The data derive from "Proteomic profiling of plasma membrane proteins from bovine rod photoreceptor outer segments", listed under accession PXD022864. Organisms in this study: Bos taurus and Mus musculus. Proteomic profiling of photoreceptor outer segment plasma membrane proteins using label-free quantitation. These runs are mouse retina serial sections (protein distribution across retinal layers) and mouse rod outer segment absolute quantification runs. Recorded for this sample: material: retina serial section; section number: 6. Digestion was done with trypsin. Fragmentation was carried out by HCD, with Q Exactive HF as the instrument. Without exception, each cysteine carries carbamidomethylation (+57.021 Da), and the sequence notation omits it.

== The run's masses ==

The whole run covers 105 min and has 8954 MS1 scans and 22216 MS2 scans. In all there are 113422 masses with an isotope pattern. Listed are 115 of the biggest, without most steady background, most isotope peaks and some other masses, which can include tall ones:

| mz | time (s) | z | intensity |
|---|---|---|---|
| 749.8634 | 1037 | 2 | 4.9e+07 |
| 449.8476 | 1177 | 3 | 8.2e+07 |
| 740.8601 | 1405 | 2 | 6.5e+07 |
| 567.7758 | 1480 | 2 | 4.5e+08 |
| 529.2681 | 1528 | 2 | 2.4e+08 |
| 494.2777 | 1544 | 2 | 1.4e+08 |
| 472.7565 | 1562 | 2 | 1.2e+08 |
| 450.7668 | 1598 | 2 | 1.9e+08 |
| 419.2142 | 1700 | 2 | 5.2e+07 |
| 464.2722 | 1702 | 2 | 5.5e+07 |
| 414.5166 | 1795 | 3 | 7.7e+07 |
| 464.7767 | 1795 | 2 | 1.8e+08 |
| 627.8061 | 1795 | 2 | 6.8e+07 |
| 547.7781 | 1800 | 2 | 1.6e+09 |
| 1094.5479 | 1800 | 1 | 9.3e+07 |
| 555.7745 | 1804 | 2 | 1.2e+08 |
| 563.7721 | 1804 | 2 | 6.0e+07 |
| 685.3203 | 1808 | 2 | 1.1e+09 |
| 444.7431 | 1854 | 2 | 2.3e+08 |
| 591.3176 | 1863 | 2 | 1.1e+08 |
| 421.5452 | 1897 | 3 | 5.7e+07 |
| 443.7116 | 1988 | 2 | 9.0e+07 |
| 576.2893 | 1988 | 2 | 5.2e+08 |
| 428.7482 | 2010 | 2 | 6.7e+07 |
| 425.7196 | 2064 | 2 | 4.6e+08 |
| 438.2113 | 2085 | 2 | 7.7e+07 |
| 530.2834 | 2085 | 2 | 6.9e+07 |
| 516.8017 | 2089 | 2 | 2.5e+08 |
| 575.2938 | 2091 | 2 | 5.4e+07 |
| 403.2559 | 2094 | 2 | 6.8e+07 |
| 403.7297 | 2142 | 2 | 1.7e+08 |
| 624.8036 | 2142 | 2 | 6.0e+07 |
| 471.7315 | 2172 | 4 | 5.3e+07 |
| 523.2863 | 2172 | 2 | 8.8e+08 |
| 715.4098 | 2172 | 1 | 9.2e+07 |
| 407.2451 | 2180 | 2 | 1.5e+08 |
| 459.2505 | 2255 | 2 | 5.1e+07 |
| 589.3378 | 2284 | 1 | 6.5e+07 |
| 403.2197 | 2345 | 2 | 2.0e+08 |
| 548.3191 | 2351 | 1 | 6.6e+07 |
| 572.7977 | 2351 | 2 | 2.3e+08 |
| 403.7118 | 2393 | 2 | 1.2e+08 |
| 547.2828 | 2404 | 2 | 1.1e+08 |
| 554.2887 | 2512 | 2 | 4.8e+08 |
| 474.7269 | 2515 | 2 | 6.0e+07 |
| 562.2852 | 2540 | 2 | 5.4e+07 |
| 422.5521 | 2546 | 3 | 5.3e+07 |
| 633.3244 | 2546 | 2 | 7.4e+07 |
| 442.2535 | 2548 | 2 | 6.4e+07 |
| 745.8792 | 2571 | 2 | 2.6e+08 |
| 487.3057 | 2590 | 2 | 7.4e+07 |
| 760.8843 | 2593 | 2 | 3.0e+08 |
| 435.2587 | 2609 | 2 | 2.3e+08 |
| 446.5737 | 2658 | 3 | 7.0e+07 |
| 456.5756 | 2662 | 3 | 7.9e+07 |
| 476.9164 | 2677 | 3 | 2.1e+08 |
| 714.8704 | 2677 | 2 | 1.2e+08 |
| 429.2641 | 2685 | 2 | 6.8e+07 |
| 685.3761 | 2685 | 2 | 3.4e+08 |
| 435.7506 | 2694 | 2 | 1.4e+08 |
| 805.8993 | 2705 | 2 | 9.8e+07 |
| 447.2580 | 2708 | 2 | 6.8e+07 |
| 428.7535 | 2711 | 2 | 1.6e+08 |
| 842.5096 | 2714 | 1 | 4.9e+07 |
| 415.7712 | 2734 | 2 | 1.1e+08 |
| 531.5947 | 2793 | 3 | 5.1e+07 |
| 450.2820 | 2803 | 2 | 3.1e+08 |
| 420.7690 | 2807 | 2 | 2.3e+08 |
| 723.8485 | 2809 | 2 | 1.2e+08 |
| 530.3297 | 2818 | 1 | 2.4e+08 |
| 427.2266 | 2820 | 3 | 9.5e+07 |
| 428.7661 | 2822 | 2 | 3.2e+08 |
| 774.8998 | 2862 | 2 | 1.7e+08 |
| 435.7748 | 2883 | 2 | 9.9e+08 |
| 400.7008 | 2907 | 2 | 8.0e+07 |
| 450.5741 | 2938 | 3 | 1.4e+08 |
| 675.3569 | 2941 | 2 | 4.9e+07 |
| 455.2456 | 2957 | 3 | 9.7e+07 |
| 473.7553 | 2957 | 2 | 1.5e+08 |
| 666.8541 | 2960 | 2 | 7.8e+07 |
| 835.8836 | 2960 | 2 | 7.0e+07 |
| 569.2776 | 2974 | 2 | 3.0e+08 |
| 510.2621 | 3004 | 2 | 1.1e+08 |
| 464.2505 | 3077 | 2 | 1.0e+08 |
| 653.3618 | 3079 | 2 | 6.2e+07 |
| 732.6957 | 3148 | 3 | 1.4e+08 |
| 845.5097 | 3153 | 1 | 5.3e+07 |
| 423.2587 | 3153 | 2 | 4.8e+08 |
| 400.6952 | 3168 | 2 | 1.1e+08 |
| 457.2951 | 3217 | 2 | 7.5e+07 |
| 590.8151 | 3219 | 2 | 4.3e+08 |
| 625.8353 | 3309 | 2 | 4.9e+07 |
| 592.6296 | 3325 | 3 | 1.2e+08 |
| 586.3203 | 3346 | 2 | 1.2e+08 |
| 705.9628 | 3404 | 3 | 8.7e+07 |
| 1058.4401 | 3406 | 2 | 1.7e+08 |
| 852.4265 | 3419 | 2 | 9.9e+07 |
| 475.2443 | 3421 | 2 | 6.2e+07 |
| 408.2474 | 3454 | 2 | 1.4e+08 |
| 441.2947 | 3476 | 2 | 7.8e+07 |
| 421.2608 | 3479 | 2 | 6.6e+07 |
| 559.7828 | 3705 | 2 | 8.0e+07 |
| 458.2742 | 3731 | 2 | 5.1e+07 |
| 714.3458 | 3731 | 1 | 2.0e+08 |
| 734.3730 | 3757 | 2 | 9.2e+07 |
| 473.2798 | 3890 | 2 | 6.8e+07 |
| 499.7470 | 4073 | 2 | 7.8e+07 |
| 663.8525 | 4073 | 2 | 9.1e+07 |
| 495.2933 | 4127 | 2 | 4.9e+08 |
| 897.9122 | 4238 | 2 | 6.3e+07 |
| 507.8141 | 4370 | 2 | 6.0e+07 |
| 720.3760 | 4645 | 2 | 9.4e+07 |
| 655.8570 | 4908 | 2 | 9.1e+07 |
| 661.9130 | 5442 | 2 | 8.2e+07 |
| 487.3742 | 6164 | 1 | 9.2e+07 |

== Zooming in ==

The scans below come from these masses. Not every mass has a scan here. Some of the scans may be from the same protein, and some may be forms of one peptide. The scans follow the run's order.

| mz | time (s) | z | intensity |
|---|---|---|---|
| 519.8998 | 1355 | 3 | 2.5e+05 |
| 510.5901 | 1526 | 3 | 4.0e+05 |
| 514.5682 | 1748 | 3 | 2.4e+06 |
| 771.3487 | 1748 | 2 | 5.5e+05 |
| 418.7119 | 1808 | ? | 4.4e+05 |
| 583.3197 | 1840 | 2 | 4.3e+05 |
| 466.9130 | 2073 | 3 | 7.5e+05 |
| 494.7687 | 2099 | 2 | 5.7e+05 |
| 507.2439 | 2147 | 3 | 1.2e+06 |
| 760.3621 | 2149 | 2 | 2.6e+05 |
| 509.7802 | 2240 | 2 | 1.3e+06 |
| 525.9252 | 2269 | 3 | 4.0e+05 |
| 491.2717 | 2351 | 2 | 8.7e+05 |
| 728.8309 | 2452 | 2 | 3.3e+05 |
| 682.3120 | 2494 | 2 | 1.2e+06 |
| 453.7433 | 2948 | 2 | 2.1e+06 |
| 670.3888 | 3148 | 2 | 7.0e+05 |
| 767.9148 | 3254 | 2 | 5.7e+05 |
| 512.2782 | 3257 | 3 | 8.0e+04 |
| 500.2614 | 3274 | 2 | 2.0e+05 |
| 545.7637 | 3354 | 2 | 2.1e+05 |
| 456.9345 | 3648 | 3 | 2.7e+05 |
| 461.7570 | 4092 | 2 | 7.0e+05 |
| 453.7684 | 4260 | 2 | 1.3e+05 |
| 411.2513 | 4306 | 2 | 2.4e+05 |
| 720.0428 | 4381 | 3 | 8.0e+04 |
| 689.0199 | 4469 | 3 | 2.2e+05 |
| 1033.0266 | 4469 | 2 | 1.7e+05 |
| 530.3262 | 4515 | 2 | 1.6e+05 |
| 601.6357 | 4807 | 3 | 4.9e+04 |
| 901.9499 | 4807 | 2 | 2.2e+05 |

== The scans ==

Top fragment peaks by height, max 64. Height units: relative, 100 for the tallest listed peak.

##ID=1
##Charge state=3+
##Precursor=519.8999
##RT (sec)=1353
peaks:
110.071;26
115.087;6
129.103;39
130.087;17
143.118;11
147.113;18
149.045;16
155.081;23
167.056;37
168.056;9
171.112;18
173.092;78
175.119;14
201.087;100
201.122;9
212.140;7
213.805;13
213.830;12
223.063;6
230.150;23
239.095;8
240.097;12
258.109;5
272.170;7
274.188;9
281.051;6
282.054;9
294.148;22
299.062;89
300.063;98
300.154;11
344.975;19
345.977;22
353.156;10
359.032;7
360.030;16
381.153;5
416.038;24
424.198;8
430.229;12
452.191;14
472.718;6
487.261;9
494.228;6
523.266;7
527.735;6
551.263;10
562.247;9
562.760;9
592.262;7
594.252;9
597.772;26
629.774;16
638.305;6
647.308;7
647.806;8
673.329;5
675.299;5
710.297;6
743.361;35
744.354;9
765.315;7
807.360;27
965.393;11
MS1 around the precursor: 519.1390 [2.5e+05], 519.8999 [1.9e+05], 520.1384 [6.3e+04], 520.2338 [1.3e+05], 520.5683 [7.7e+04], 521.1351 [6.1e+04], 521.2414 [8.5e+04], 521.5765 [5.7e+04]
Proposed peptide: AEVAAGDHPTDAEM[Oxidation]K (confidence 0.99)
From: Peptidyl-prolyl cis-trans isomerase FKBP4 (Fkbp4, P30416)
Ion assignments: 110.071 -> imm(H), 129.103 -> y1-H2O, 130.087 -> y1-NH3, 147.113 -> y1, 173.092 -> a2, 201.087 -> b2, 230.150 -> y2-CH4SO, 294.148 -> y2, 300.154 -> b3, 381.153 -> internal AGDH, 430.229 -> y4-CH4SO, 472.718 -> y8++, 494.228 -> y4, 594.252 -> y11++, 597.772 -> y12-CH4SO++, 629.774 -> y12++, 710.297 -> y6, 743.361 -> y7-CH4SO, 807.360 -> y7

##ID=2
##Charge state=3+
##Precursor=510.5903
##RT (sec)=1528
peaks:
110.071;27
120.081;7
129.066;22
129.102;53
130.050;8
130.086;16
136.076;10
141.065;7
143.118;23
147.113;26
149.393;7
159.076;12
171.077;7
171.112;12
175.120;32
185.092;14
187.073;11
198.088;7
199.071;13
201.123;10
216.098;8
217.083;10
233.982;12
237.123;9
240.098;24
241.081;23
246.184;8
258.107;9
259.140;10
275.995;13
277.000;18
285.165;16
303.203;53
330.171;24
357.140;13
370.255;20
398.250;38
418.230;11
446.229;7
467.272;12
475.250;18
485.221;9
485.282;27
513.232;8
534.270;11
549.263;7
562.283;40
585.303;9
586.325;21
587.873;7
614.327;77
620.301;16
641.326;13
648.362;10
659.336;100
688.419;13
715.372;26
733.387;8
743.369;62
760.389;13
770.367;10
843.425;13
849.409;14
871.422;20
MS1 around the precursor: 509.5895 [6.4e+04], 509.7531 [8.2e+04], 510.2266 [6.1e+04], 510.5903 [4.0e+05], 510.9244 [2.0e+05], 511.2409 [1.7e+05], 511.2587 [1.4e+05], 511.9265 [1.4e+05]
Proposed peptide: RQLSEEQPSGN[Deamidated]GVK (confidence 0.99)
From: mRNA (2'-O-methyladenosine-N(6)-)-methyltransferase (Pcif1, P59114)
Ion assignments: 129.102 -> y1-H2O, 130.086 -> y1-NH3, 147.113 -> y1, 185.092 -> internal PS, 199.071 -> internal SE-H2O, 201.123 -> internal LS, 217.083 -> internal SE, 240.098 -> internal EQ-H2O, 246.184 -> y2, 258.107 -> internal EQ, 285.165 -> b2, 303.203 -> y3, 330.171 -> y7++, 357.140 -> internal PSGN[Deamidated], 370.255 -> a3, 398.250 -> b3, 418.230 -> y4, 467.272 -> b4-H2O, 475.250 -> y5, 485.282 -> b4, 513.232 -> internal PSGN[Deamidated]GV, 562.283 -> y6, 614.327 -> b5, 641.326 -> y7-H2O, 659.336 -> y7, 715.372 -> a6, 743.369 -> b6, 770.367 -> y8-NH3, 871.422 -> b7

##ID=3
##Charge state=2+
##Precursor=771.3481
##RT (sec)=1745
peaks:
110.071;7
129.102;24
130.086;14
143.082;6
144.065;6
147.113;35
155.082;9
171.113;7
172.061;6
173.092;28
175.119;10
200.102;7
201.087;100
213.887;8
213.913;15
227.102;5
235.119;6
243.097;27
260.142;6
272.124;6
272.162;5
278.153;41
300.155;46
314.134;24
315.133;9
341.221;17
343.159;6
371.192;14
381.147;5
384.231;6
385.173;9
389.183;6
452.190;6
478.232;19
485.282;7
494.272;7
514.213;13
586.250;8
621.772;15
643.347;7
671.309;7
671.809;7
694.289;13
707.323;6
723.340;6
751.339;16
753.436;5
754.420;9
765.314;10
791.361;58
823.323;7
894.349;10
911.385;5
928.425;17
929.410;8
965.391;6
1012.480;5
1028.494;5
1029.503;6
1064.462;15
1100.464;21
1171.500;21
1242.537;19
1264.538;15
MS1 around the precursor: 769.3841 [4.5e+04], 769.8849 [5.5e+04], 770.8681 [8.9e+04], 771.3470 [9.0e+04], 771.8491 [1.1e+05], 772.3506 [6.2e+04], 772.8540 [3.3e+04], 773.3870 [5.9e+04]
Relative to scan 1, this peptide measures about 16.00 Da lighter. The peaks in common include that scan's b2, b3 and y1. Moved by the same mass, divided by the ion's charge: scan 1's y2 to 278.153, y4 to 478.232, y7 to 791.361, y11++ to 586.250, y12++ to 621.772.
Proposed peptide: AEVAAGDHPTDAEMK (confidence 0.99)
From: Peptidyl-prolyl cis-trans isomerase FKBP4 (Fkbp4, P30416)
Ion assignments: 110.071 -> imm(H), 129.102 -> y1-H2O, 130.086 -> y1-NH3, 143.082 -> internal AA, 147.113 -> y1, 171.113 -> internal VA, 173.092 -> a2, 200.102 -> internal AAG, 201.087 -> b2, 235.119 -> internal HP, 260.142 -> y2-H2O, 272.162 -> a3, 278.153 -> y2, 300.155 -> b3, 314.134 -> internal PTD, 371.192 -> b4, 385.173 -> internal PTDA, 389.183 -> y3-H2O, 478.232 -> y4, 514.213 -> internal PTDAE, 586.250 -> y11++, 621.772 -> y12++, 671.309 -> y13++, 671.809 -> y13++ 13C, 723.340 -> a8, 751.339 -> b8, 791.361 -> y7, 911.385 -> y8-NH3, 928.425 -> y8, 1064.462 -> b11, 1100.464 -> y10, 1171.500 -> y11, 1242.537 -> y12, 1264.538 -> b13

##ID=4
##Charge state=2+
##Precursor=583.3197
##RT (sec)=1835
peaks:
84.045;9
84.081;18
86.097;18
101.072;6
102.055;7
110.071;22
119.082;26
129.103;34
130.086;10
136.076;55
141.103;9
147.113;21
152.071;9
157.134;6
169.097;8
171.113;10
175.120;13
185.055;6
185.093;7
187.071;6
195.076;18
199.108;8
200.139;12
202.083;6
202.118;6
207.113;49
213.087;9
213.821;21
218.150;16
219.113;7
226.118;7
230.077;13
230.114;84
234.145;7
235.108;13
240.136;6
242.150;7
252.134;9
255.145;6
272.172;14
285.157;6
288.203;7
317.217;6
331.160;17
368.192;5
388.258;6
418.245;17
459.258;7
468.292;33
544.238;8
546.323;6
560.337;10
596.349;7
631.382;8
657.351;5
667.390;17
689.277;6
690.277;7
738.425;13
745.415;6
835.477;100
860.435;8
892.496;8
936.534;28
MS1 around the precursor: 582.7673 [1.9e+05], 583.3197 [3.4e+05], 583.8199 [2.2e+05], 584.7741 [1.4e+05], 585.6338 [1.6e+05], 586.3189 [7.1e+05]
Proposed peptide: TQTPAAQPVPR (confidence 0.99)
From: Parafibromin (Cdc73, Q8JZM7)
Ion assignments: 84.045 -> imm(Q-NH3), 101.072 -> imm(Q), 175.120 -> y1, 202.118 -> a2, 213.087 -> b2-NH3, 230.114 -> b2, 240.136 -> internal PAA, 255.145 -> y2-NH3, 272.172 -> y2, 331.160 -> b3, 368.192 -> internal PAAQ, 418.245 -> y8++, 468.292 -> y4, 596.349 -> y5, 667.390 -> y6, 738.425 -> y7, 835.477 -> y8, 936.534 -> y9

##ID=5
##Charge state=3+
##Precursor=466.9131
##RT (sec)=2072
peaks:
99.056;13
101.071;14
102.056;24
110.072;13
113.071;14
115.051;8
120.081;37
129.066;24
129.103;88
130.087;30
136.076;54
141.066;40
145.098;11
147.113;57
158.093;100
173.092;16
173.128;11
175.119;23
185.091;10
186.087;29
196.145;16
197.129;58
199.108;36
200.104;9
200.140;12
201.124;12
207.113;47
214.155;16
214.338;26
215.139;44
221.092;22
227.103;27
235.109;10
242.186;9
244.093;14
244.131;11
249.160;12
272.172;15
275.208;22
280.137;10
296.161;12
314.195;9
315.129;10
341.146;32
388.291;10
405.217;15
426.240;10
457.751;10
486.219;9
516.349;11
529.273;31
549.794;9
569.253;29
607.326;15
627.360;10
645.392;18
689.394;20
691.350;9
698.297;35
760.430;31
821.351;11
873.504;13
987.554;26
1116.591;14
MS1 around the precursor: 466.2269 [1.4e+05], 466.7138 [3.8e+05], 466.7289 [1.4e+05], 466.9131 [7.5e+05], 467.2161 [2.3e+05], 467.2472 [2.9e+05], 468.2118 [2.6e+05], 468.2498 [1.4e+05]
Proposed peptide: NAPENLDEQIKK (confidence 0.99)
From: Complex I assembly factor ACAD9, mitochondrial (Acad9, Q8JZN5)
Ion assignments: 101.071 -> imm(Q), 102.056 -> imm(E), 129.103 -> y1-H2O, 130.087 -> y1-NH3, 147.113 -> y1, 158.093 -> a2, 186.087 -> b2, 275.208 -> y2, 314.195 -> y5-H2O++, 341.146 -> internal PEN, 388.291 -> y3, 405.217 -> y10+++, 486.219 -> internal LDEQ, 516.349 -> y4, 549.794 -> y9-H2O++, 569.253 -> internal PENLD, 607.326 -> y10++, 645.392 -> y5, 698.297 -> internal PENLDE, 873.504 -> y7, 987.554 -> y8, 1116.591 -> y9

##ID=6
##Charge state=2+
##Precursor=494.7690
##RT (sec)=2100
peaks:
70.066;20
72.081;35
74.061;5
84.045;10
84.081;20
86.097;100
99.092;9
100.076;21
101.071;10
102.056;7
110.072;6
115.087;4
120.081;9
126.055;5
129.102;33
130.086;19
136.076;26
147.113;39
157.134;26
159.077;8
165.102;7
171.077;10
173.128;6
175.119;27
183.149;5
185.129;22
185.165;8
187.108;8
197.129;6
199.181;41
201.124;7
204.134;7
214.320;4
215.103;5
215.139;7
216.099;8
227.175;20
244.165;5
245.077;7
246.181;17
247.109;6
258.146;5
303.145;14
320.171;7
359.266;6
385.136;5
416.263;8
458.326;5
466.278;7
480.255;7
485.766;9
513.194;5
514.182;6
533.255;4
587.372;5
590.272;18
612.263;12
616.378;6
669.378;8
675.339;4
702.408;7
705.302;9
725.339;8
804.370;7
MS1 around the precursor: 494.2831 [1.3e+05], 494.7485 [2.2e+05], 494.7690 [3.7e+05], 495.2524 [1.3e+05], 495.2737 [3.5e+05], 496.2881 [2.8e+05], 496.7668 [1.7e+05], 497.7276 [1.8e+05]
Proposed peptide: QSADEVIVK (confidence 0.99)
From: Ubiquitin carboxyl-terminal hydrolase 19 (Usp19, Q3UJD6)
Ion assignments: 72.081 -> imm(V), 84.045 -> imm(E-H2O), 84.081 -> imm(K-NH3), 86.097 -> imm(L/I), 101.071 -> a1, 102.056 -> imm(E), 129.102 -> y1-H2O, 130.086 -> y1-NH3, 147.113 -> y1, 216.099 -> b2, 246.181 -> y2, 359.266 -> y3, 385.136 -> b4-NH3, 458.326 -> y4, 485.766 -> prec-H2O++, 513.194 -> b5-H2O, 514.182 -> b5-NH3, 587.372 -> y5, 612.263 -> b6-H2O, 702.408 -> y6, 725.339 -> b7-H2O

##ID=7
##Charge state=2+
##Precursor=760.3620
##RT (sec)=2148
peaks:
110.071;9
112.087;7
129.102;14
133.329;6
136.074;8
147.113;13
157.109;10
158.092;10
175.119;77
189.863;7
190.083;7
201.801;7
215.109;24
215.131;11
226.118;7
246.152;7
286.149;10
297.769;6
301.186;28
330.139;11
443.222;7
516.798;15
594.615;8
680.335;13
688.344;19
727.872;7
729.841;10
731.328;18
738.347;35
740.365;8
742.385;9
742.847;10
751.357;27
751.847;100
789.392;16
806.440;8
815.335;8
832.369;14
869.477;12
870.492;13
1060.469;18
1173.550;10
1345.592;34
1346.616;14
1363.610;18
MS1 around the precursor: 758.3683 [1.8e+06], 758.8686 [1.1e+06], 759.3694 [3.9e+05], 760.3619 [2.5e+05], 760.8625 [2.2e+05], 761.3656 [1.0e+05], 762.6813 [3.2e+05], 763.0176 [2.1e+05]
Proposed peptide: REGTGTETPMIGDR (confidence 0.99)
From: Peptidyl-prolyl cis-trans isomerase FKBP4 (Fkbp4, P30416)
Ion assignments: 112.087 -> imm(R-NH3), 157.109 -> y1-H2O, 158.092 -> y1-NH3, 175.119 -> y1, 286.149 -> b2, 330.139 -> y3-NH3, 443.222 -> y4-NH3, 688.344 -> y6, 731.328 -> b7, 751.357 -> prec-H2O++, 751.847 -> prec-NH3++, 789.392 -> y7, 832.369 -> b8, 1060.469 -> b10, 1173.550 -> b11, 1345.592 -> b13, 1363.610 -> y13

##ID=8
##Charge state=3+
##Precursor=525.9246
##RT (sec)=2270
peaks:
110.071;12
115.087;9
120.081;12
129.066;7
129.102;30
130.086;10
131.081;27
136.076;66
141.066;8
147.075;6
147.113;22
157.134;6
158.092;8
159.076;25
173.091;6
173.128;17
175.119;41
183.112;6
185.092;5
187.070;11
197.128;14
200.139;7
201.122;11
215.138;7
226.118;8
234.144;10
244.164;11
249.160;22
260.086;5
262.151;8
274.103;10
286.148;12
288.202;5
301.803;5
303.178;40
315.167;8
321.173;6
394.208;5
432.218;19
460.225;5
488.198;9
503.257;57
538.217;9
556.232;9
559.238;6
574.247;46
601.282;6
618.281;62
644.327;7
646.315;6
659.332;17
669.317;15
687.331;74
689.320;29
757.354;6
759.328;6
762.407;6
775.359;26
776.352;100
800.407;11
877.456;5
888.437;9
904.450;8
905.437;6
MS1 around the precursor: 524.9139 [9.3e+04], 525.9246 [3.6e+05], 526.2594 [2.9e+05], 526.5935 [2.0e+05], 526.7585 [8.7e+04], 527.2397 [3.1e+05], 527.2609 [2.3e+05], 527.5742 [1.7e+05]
Proposed peptide: KADGSDLISADAEQR (confidence 0.99)
From: PEX5-related protein (Pex5l, Q8C437)
Ion assignments: 131.081 -> internal SA-CO, 141.066 -> internal SA-H2O, 158.092 -> y1-NH3, 159.076 -> internal SA, 173.128 -> internal IS-CO, 175.119 -> y1, 183.112 -> b2-NH3, 187.070 -> internal AD, 200.139 -> b2, 201.122 -> internal IS, 260.086 -> internal DGS, 274.103 -> internal SAD, 286.148 -> y2-NH3, 303.178 -> y2, 315.167 -> b3, 432.218 -> y3, 503.257 -> y4, 556.232 -> b6-H2O, 574.247 -> b6, 618.281 -> y5, 659.332 -> a7, 669.317 -> b7-H2O, 687.331 -> b7, 689.320 -> y6, 759.328 -> y7-NH3, 776.352 -> y7, 800.407 -> b8

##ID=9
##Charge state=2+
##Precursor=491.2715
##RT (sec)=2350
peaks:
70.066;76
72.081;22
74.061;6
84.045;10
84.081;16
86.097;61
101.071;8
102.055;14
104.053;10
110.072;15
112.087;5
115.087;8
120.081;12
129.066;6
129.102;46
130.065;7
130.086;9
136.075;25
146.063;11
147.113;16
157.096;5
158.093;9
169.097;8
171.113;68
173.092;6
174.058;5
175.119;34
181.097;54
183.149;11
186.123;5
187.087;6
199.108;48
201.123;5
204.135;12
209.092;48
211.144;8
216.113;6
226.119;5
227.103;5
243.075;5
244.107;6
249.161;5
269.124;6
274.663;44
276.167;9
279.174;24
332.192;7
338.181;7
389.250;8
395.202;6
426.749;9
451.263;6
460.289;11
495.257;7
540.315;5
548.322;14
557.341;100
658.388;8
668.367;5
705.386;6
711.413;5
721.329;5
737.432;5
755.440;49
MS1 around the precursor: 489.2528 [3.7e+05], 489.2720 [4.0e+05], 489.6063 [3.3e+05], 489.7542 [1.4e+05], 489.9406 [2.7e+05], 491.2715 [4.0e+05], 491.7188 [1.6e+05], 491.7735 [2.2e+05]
Proposed peptide: EPPTPALTR (confidence 0.99)
From: mRNA (2'-O-methyladenosine-N(6)-)-methyltransferase (Pcif1, P59114)
Ion assignments: 70.066 -> imm(P), 74.061 -> imm(T), 84.045 -> imm(E-H2O), 86.097 -> imm(L/I), 102.055 -> a1, 112.087 -> imm(R-NH3), 158.093 -> y1-NH3, 169.097 -> internal PA, 175.119 -> y1, 199.108 -> a2, 209.092 -> b2-H2O, 227.103 -> b2, 276.167 -> y2, 279.174 -> y5++, 389.250 -> y3, 426.749 -> y8++, 460.289 -> y4, 540.315 -> y5-NH3, 557.341 -> y5, 658.388 -> y6, 737.432 -> y7-H2O, 755.440 -> y7

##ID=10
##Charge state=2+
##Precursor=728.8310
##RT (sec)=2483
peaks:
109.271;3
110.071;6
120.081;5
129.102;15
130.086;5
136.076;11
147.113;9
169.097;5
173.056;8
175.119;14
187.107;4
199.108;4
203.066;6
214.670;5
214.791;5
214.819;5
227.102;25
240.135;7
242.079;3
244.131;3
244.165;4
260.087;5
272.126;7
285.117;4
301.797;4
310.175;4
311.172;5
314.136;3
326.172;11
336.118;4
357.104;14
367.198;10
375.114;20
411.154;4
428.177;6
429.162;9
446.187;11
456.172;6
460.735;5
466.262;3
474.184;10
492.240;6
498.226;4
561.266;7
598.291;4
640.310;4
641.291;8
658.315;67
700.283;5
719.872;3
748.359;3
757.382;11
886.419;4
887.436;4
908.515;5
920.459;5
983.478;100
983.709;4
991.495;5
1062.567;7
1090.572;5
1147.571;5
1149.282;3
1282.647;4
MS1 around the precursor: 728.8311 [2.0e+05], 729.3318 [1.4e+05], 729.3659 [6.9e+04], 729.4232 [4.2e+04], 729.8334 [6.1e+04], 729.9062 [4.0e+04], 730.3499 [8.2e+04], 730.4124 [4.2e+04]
Proposed peptide: GDSDVPEVPPSSDR (confidence 0.99)
From: Phosphatidate cytidylyltransferase 1 (Cds1, P98191)
Ion assignments: 173.056 -> b2, 175.119 -> y1, 199.108 -> internal PE-CO, 203.066 -> internal DS, 227.102 -> internal PE, 242.079 -> b3-H2O, 260.087 -> b3, 272.126 -> internal PSS, 326.172 -> internal VPE, 357.104 -> b4-H2O, 375.114 -> b4, 446.187 -> a5, 456.172 -> b5-H2O, 474.184 -> b5, 492.240 -> y9++, 561.266 -> y5, 640.310 -> y6-H2O, 641.291 -> y6-NH3, 658.315 -> y6, 700.283 -> b7, 757.382 -> y7, 886.419 -> y8, 983.478 -> y9

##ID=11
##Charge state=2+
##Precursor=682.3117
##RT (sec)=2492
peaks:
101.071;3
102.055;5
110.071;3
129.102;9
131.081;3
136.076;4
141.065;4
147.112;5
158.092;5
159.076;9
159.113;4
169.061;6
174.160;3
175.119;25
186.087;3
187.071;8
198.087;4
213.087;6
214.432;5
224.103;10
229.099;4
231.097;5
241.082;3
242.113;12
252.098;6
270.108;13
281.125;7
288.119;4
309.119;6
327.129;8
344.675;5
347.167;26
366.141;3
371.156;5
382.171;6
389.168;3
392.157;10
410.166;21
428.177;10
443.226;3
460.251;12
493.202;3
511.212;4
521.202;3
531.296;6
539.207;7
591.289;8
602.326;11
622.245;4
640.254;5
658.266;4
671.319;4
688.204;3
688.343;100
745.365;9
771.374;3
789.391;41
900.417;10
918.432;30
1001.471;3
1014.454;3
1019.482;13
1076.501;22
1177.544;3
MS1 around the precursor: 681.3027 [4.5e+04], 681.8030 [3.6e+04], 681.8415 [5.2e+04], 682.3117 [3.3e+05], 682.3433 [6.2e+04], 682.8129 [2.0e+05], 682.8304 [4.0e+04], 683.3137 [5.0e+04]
Against scan 7, this peptide measures about 156.10 Da lighter. Shared peaks include scan 7's y1, y6 and y7.
Proposed peptide: EGTGTETPMIGDR (confidence 0.99)
From: Peptidyl-prolyl cis-trans isomerase FKBP4 (Fkbp4, P30416)
Ion assignments: 102.055 -> a1, 158.092 -> y1-NH3, 159.076 -> a2, 169.061 -> b2-H2O, 175.119 -> y1, 187.071 -> b2, 213.087 -> internal TE-H2O, 229.099 -> internal PM, 231.097 -> internal TE, 270.108 -> b3-H2O, 288.119 -> b3, 327.129 -> b4-H2O, 344.675 -> y6++, 347.167 -> y3, 389.168 -> internal TGTE, 428.177 -> b5-H2O, 443.226 -> y4-NH3, 460.251 -> y4, 591.289 -> y5, 658.266 -> b7-H2O, 671.319 -> y6-NH3, 688.343 -> y6, 771.374 -> y7-H2O, 789.391 -> y7, 900.417 -> y8-H2O, 918.432 -> y8, 1001.471 -> y9-H2O, 1019.482 -> y9, 1076.501 -> y10, 1177.544 -> y11

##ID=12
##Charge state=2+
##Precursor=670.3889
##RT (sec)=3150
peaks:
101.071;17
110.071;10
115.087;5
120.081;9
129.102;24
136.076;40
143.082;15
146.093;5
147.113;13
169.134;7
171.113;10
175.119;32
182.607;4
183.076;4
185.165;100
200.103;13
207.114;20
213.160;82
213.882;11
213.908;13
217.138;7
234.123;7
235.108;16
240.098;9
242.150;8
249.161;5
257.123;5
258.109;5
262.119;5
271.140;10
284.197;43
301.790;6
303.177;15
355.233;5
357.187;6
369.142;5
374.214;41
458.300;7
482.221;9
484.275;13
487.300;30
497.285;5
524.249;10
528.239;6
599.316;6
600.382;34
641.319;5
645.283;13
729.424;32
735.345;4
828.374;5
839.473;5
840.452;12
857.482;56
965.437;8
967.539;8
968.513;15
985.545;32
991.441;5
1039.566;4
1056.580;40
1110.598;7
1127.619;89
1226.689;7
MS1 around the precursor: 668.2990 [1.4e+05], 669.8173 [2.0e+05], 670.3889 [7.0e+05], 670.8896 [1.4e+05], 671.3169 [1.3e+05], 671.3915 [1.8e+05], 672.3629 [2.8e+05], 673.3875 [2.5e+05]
Proposed peptide: IVAAQQELLAQR (confidence 0.99)
From: IQ motif and Sec7 domain 1 (Iqsec1, A0A1D5RM83)
Ion assignments: 101.071 -> imm(Q), 115.087 -> internal AA-CO, 143.082 -> internal AA, 171.113 -> internal VA, 175.119 -> y1, 185.165 -> a2, 200.103 -> internal AQ, 213.160 -> b2, 240.098 -> internal QE-H2O, 242.150 -> internal VAA, 257.123 -> internal QQ, 258.109 -> internal QE, 271.140 -> internal AAQ, 284.197 -> b3, 303.177 -> y2, 355.233 -> b4, 357.187 -> y3-NH3, 374.214 -> y3, 484.275 -> y8-H2O++, 487.300 -> y4, 600.382 -> y5, 729.424 -> y6, 839.473 -> y7-H2O, 840.452 -> y7-NH3, 857.482 -> y7, 967.539 -> y8-H2O, 968.513 -> y8-NH3, 985.545 -> y8, 1056.580 -> y9, 1110.598 -> y10-NH3, 1127.619 -> y10, 1226.689 -> y11

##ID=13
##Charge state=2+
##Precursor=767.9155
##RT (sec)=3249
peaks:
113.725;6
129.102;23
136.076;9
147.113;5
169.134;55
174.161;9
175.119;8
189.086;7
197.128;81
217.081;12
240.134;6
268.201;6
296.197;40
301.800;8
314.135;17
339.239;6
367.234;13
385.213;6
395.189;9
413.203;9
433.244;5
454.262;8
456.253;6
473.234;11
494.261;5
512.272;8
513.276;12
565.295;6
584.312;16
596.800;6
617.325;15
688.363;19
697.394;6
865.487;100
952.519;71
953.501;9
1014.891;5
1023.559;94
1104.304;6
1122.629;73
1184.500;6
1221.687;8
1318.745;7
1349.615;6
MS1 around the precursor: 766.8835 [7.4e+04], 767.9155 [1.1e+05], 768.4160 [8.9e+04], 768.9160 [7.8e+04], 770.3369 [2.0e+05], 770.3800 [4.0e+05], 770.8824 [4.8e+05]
Proposed peptide: SEPVVASPALAGPSPR (confidence 0.99)
From: Photoreceptor-specific nuclear receptor (Nr2e3, Q9QXZ7)
Ion assignments: 169.134 -> internal PV-CO, 175.119 -> y1, 189.086 -> a2, 197.128 -> internal PV, 217.081 -> b2, 296.197 -> internal PVV, 314.135 -> b3, 367.234 -> internal PVVA, 395.189 -> b4-H2O, 413.203 -> b4, 433.244 -> y9++, 454.262 -> internal PVVAS, 456.253 -> y4, 494.261 -> b5-H2O, 512.272 -> b5, 513.276 -> y5, 565.295 -> b6-H2O, 584.312 -> y6, 697.394 -> y7, 865.487 -> y9, 952.519 -> y10, 1023.559 -> y11, 1122.629 -> y12, 1221.687 -> y13, 1318.745 -> y14

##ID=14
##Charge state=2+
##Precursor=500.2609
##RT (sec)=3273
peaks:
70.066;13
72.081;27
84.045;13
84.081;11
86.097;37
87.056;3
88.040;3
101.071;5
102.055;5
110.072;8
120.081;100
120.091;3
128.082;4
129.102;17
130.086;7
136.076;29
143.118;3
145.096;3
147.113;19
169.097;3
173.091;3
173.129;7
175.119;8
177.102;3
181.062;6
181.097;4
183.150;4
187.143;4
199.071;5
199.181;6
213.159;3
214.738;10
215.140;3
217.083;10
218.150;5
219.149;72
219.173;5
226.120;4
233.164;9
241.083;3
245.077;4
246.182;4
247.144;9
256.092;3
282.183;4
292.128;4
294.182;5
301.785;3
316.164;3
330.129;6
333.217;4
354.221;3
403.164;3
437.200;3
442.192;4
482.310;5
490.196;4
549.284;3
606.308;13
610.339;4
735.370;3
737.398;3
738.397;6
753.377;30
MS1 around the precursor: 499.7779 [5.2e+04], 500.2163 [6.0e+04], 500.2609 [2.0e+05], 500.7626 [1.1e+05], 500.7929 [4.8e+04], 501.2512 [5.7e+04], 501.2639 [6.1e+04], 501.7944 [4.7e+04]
Proposed peptide: FVFGSESVK (confidence 0.99)
From: E3 SUMO-protein ligase RanBP2 (Ranbp2, Q9ERU9)
Ion assignments: 72.081 -> imm(V), 84.045 -> imm(E-H2O), 84.081 -> imm(K-NH3), 102.055 -> imm(E), 120.081 -> imm(F), 129.102 -> y1-H2O, 130.086 -> y1-NH3, 147.113 -> y1, 199.071 -> internal SE-H2O, 217.083 -> internal SE, 219.149 -> a2, 246.182 -> y2, 247.144 -> b2, 292.128 -> internal FGS, 333.217 -> y3, 549.284 -> y5, 606.308 -> y6, 735.370 -> y7-H2O, 753.377 -> y7

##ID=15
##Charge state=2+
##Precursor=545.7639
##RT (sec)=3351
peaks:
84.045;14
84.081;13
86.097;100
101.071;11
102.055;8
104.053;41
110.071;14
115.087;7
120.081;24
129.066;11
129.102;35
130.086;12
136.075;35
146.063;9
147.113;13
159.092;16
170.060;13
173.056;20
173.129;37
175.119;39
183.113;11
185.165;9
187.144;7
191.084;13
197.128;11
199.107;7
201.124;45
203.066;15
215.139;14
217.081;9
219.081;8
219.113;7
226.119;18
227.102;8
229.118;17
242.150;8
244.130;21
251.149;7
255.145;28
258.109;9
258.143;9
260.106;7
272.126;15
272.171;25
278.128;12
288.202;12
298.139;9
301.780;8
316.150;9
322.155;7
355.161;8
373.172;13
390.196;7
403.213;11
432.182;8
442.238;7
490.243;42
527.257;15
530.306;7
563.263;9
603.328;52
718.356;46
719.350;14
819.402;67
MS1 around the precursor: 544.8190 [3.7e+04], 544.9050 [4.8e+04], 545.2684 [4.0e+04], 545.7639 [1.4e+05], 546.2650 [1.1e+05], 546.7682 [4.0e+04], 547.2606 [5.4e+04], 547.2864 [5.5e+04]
Proposed peptide: N[Deamidated]GVTDLSMPR (confidence 0.98)
From: ADP-ribose glycohydrolase OARD1 (Oard1, Q8R5F3)
Ion assignments: 86.097 -> imm(L/I), 104.053 -> imm(M), 173.056 -> b2, 173.129 -> internal VT-CO, 175.119 -> y1, 183.113 -> internal VT-H2O, 191.084 -> internal SM-CO, 201.124 -> internal VT, 217.081 -> internal TD, 219.081 -> internal SM, 229.118 -> internal DL, 244.130 -> a3, 255.145 -> y2-NH3, 258.143 -> internal GVT, 272.126 -> b3, 272.171 -> y2, 298.139 -> internal VTD-H2O, 316.150 -> internal VTD, 355.161 -> b4-H2O, 373.172 -> b4, 403.213 -> y3, 490.243 -> y4, 603.328 -> y5, 718.356 -> y6, 819.402 -> y7

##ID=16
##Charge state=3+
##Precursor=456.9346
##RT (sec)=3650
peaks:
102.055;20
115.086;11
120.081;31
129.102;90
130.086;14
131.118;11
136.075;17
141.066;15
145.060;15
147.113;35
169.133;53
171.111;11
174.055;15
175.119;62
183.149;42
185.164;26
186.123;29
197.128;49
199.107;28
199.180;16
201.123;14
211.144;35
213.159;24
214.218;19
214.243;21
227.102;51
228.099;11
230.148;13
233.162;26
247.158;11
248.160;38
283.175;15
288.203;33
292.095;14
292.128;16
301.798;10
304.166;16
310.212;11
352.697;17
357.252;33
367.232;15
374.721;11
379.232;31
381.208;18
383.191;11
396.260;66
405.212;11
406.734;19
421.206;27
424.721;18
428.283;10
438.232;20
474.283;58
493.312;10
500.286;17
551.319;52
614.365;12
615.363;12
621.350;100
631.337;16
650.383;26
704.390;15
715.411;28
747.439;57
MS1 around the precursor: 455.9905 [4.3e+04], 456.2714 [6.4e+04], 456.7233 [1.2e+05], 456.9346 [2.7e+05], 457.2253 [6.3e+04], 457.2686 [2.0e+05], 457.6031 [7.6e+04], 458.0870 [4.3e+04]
Proposed peptide: GKPLPEPVLW[Trp->Kynurenin]TK (confidence 0.90)
From: Cell adhesion molecule 2 (Cadm2, Q8BLQ9)
Ion assignments: 102.055 -> imm(E), 129.102 -> y1-H2O, 130.086 -> y1-NH3, 147.113 -> y1, 186.123 -> b2, 230.148 -> y2-H2O, 247.158 -> b5++, 248.160 -> y2, 283.175 -> b3, 310.212 -> internal PVL, 379.232 -> b4-NH3, 396.260 -> b4, 405.212 -> internal LW[Trp->Kynurenin]T, 421.206 -> y3-NH3, 438.232 -> y3, 493.312 -> b5, 500.286 -> internal PVLW[Trp->Kynurenin], 551.319 -> y4, 650.383 -> y5, 747.439 -> y6

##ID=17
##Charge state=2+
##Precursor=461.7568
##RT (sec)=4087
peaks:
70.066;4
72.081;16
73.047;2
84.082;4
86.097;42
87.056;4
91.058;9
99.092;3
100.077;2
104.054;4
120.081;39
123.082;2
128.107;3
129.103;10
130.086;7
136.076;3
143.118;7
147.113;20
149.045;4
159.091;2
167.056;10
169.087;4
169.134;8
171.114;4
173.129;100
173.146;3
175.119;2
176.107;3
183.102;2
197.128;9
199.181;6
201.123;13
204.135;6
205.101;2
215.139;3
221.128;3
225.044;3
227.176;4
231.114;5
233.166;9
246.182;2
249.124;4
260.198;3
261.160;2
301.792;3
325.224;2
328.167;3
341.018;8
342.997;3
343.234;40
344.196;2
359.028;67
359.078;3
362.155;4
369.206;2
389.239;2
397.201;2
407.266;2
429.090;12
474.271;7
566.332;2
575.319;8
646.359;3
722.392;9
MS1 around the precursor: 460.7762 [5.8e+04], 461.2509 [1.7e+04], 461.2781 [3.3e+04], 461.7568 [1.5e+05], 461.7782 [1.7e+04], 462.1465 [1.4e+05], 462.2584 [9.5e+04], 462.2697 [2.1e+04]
Proposed peptide: SLFTMPVK (confidence 0.99)
From: Cell adhesion molecule 2 (Cadm2, Q8BLQ9)
Ion assignments: 70.066 -> imm(P), 72.081 -> imm(V), 84.082 -> imm(K-NH3), 86.097 -> imm(L/I), 104.054 -> imm(M), 120.081 -> imm(F), 129.103 -> y1-H2O, 130.086 -> y1-NH3, 147.113 -> y1, 169.134 -> internal PV-CO, 173.129 -> a2, 197.128 -> internal PV, 201.123 -> b2, 221.128 -> internal FT-CO, 231.114 -> internal FT-H2O, 233.166 -> internal LF-CO, 246.182 -> y2, 249.124 -> internal FT, 261.160 -> internal LF, 325.224 -> y3-H2O, 328.167 -> internal MPV, 343.234 -> y3, 474.271 -> y4, 575.319 -> y5, 722.392 -> y6

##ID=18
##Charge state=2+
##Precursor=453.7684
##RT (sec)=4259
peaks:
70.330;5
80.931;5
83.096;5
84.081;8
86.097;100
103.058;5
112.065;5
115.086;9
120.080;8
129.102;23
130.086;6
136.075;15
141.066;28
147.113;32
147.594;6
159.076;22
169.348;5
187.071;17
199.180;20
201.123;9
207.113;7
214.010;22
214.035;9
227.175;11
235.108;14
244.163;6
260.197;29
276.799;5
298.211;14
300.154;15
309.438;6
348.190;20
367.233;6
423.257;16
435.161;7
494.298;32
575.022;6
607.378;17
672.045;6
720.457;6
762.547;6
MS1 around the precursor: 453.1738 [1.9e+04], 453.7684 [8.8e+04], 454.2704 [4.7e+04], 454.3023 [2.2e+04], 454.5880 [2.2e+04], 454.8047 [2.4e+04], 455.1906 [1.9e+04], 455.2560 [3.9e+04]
Proposed peptide: ADLIAYLK (confidence 0.98)
From: Cytochrome c, somatic (Cycs, P62897)
Ion assignments: 84.081 -> imm(K-NH3), 86.097 -> imm(L/I), 129.102 -> y1-H2O, 130.086 -> y1-NH3, 136.075 -> imm(Y), 147.113 -> y1, 159.076 -> a2, 187.071 -> b2, 199.180 -> internal LI-CO, 207.113 -> internal AY-CO, 227.175 -> internal LI, 235.108 -> internal AY, 260.197 -> y2, 298.211 -> internal LIA, 300.154 -> b3, 348.190 -> internal IAY, 423.257 -> y3, 494.298 -> y4, 607.378 -> y5, 720.457 -> y6

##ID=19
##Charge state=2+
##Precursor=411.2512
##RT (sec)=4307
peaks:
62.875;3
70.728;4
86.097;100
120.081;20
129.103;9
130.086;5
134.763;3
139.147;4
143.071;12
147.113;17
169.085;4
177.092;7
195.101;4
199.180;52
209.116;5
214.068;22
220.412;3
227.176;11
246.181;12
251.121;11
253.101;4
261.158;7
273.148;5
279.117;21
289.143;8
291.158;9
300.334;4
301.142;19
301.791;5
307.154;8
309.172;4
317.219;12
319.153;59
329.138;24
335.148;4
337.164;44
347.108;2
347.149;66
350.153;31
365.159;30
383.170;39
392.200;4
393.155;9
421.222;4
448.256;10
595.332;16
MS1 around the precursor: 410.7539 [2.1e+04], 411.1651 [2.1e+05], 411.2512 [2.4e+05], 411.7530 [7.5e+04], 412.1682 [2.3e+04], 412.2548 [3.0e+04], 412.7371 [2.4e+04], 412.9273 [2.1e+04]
Proposed peptide: LLFMAVK (confidence 0.98)
From: Photoreceptor-specific nuclear receptor (Nr2e3, Q9QXZ7)
Ion assignments: 86.097 -> imm(L/I), 120.081 -> imm(F), 129.103 -> y1-H2O, 130.086 -> y1-NH3, 147.113 -> y1, 199.180 -> a2, 227.176 -> b2, 246.181 -> y2, 317.219 -> y3, 350.153 -> internal FMA, 392.200 -> internal LFM, 448.256 -> y4, 595.332 -> y5

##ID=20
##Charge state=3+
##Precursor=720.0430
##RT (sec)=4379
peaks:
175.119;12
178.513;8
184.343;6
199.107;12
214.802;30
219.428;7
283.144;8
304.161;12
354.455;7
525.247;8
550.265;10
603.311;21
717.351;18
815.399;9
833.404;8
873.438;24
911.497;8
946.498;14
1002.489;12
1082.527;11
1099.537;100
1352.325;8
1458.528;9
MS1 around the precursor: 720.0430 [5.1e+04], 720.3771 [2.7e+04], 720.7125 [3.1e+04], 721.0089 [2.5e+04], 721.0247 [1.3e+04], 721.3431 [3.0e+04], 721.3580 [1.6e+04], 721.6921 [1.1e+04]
Proposed peptide: AVGKDNFTLIPEGVNGIEER (confidence 0.90)
From: Dihydropyrimidinase-related protein 4 (Dpysl4, O35098) (or a close relative)
Ion assignments: 175.119 -> y1, 304.161 -> y2, 550.265 -> y10++, 603.311 -> y5, 717.351 -> y6, 815.399 -> b8-H2O, 833.404 -> b8, 873.438 -> y8, 946.498 -> b9, 1002.489 -> y9, 1099.537 -> y10

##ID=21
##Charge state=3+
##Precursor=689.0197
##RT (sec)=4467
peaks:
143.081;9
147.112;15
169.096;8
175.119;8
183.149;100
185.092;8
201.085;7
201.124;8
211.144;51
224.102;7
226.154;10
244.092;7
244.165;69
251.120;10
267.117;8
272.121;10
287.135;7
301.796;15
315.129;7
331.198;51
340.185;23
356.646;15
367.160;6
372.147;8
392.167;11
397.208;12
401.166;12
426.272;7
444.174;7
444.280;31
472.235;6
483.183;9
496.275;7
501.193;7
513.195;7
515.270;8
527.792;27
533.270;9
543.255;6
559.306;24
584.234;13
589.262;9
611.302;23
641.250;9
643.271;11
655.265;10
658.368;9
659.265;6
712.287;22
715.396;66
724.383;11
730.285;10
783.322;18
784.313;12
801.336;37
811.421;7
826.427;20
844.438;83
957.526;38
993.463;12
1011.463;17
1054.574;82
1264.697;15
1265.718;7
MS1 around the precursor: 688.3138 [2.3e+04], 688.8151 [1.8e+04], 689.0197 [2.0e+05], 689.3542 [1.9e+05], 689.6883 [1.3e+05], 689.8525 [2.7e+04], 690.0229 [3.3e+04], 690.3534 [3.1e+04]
Proposed peptide: AAEN[Deamidated]GAQSAPLPLEGVDISPK (confidence 0.95)
From: Peptidyl-prolyl cis-trans isomerase FKBP4 (Fkbp4, P30416)
Ion assignments: 143.081 -> b2, 147.112 -> y1, 169.096 -> internal AP, 183.149 -> internal PL-CO, 185.092 -> internal SP, 201.085 -> internal AE, 201.124 -> internal IS, 211.144 -> internal PL, 226.154 -> y2-H2O, 244.092 -> internal N[Deamidated]GA, 244.165 -> y2, 272.121 -> b3, 287.135 -> internal AQS, 331.198 -> y3, 340.185 -> internal PLE, 372.147 -> internal N[Deamidated]GAQ, 397.208 -> internal PLEG, 401.166 -> internal EGVD, 426.272 -> y4-H2O, 444.174 -> b5, 444.280 -> y4, 496.275 -> internal PLEGV, 527.792 -> y10++, 559.306 -> y5, 611.302 -> internal PLEGVD, 643.271 -> b7, 658.368 -> y6, 712.287 -> b8-H2O, 715.396 -> y7, 783.322 -> b9-H2O, 784.313 -> b9-NH3, 801.336 -> b9, 826.427 -> y8-H2O, 844.438 -> y8, 957.526 -> y9, 993.463 -> b11-H2O, 1011.463 -> b11, 1054.574 -> y10

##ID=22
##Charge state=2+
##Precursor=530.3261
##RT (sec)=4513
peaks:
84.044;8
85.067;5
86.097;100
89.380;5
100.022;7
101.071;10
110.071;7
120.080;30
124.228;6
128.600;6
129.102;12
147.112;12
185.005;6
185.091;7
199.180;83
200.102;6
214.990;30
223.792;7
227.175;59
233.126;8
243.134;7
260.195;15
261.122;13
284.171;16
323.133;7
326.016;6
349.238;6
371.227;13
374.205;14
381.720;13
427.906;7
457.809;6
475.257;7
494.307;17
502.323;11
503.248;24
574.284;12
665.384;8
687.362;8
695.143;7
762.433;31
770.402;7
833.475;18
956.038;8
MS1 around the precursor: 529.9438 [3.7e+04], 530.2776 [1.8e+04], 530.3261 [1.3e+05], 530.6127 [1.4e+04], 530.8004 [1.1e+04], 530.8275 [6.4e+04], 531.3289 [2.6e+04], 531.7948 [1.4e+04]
Proposed peptide: ILAPYLEIK (confidence 0.99)
From: THO complex subunit 1 (Thoc1, Q8R3N6)
Ion assignments: 84.044 -> imm(E-H2O), 86.097 -> imm(L/I), 129.102 -> y1-H2O, 147.112 -> y1, 199.180 -> a2, 227.175 -> b2, 233.126 -> internal PY-CO, 243.134 -> internal LE, 260.195 -> y2, 261.122 -> internal PY, 371.227 -> y3-H2O, 374.205 -> internal PYL, 381.720 -> y6++, 502.323 -> y4, 503.248 -> internal PYLE, 665.384 -> y5, 762.433 -> y6, 833.475 -> y7

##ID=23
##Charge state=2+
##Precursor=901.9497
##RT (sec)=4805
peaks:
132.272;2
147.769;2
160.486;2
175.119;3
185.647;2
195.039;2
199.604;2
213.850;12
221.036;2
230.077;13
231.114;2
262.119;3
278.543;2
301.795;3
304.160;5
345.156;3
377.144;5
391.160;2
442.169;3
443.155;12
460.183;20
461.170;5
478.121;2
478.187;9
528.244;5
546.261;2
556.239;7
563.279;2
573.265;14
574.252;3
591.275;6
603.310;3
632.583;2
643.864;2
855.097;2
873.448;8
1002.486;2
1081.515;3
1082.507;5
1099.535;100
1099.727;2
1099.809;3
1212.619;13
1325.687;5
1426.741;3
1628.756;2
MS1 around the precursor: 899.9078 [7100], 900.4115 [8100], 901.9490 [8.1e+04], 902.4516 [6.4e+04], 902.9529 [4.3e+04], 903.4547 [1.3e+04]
Relative to scan 20, this peptide measures about 355.22 Da lighter. Shared peaks include that scan's y1, y2, y5, y8, y9 and y10. Shifted by that mass: that scan's b8 to 478.187 (b4 here), b9 to 591.275 (b5 here).
Proposed peptide: DNFTLIPEGVNGIEER (confidence 0.99)
From: Dihydropyrimidinase-related protein 4 (Dpysl4, O35098) (or a close relative)
Ion assignments: 175.119 -> y1, 230.077 -> b2, 262.119 -> internal NF, 304.160 -> y2, 377.144 -> b3, 460.183 -> b4-H2O, 461.170 -> b4-NH3, 478.187 -> b4, 563.279 -> a5, 573.265 -> b5-H2O, 574.252 -> b5-NH3, 591.275 -> b5, 603.310 -> y5, 873.448 -> y8, 1002.486 -> y9, 1081.515 -> y10-H2O, 1082.507 -> y10-NH3, 1099.535 -> y10, 1212.619 -> y11, 1325.687 -> y12, 1426.741 -> y13, 1628.756 -> b15

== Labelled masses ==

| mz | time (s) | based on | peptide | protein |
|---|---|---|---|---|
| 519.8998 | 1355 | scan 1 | AEVAAGDHPTDAEM[Oxidation]K | Fkbp4 |
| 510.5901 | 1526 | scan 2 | RQLSEEQPSGN[Deamidated]GVK | Pcif1 |
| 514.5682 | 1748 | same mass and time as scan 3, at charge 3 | AEVAAGDHPTDAEMK | Fkbp4 |
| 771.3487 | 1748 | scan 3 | AEVAAGDHPTDAEMK | Fkbp4 |
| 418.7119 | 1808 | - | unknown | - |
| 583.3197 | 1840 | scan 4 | TQTPAAQPVPR | Cdc73 |
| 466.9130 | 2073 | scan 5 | NAPENLDEQIKK | Acad9 |
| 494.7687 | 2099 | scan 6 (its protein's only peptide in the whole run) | QSADEVIVK | Usp19 (rests on one peptide) |
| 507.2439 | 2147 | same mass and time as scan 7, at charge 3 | REGTGTETPMIGDR | Fkbp4 |
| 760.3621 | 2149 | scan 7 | REGTGTETPMIGDR | Fkbp4 |
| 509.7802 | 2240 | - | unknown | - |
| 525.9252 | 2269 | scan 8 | KADGSDLISADAEQR | Pex5l |
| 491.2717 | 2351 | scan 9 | EPPTPALTR | Pcif1 |
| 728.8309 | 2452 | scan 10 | GDSDVPEVPPSSDR | Cds1 |
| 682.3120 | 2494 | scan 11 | EGTGTETPMIGDR | Fkbp4 |
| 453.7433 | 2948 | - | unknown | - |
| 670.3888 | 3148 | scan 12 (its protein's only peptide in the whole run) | IVAAQQELLAQR | Iqsec1 (rests on one peptide) |
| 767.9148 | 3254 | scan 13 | SEPVVASPALAGPSPR | Nr2e3 |
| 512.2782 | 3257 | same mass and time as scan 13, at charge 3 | SEPVVASPALAGPSPR | Nr2e3 |
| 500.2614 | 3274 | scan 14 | FVFGSESVK | Ranbp2 |
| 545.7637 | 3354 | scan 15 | N[Deamidated]GVTDLSMPR | Oard1 |
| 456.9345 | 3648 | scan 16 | GKPLPEPVLW[Trp->Kynurenin]TK | Cadm2 |
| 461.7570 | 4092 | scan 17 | SLFTMPVK | Cadm2 |
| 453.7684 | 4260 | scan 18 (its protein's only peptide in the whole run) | ADLIAYLK | Cycs (rests on one peptide) |
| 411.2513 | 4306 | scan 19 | LLFMAVK | Nr2e3 |
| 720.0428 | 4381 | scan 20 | AVGKDNFTLIPEGVNGIEER | Dpysl4 (or a close relative) |
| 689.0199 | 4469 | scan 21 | AAEN[Deamidated]GAQSAPLPLEGVDISPK | Fkbp4 |
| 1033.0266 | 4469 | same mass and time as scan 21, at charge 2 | AAEN[Deamidated]GAQSAPLPLEGVDISPK | Fkbp4 |
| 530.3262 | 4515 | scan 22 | ILAPYLEIK | Thoc1 |
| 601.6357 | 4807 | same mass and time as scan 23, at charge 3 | DNFTLIPEGVNGIEER | Dpysl4 (or a close relative) |
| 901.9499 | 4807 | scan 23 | DNFTLIPEGVNGIEER | Dpysl4 (or a close relative) |

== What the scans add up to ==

- Scans 1, 3, 7, 11 and 21: 4 peptides of Peptidyl-prolyl cis-trans isomerase FKBP4 (Fkbp4, P30416). These scans cover residues 8-28, 39-52 and 427-441 of its 458 residues.
- Scans 2 and 9: 2 peptides of mRNA (2'-O-methyladenosine-N(6)-)-methyltransferase (Pcif1, P59114). These scans cover residues 113-126 and 589-597 of its 706 residues.
- Scans 13 and 19: 2 peptides of Photoreceptor-specific nuclear receptor (Nr2e3, Q9QXZ7). These scans cover residues 136-151 and 214-220 of its 395 residues.
- Scans 16 and 17: 2 peptides of Cell adhesion molecule 2 (Cadm2, Q8BLQ9). These scans cover residues 105-112 and 252-263 of its 435 residues.
- Scans 20 and 23: 2 peptides of Dihydropyrimidinase-related protein 4 (Dpysl4, O35098). These scans cover residues 342-361 of its 572 residues. Each could also come from a close relative.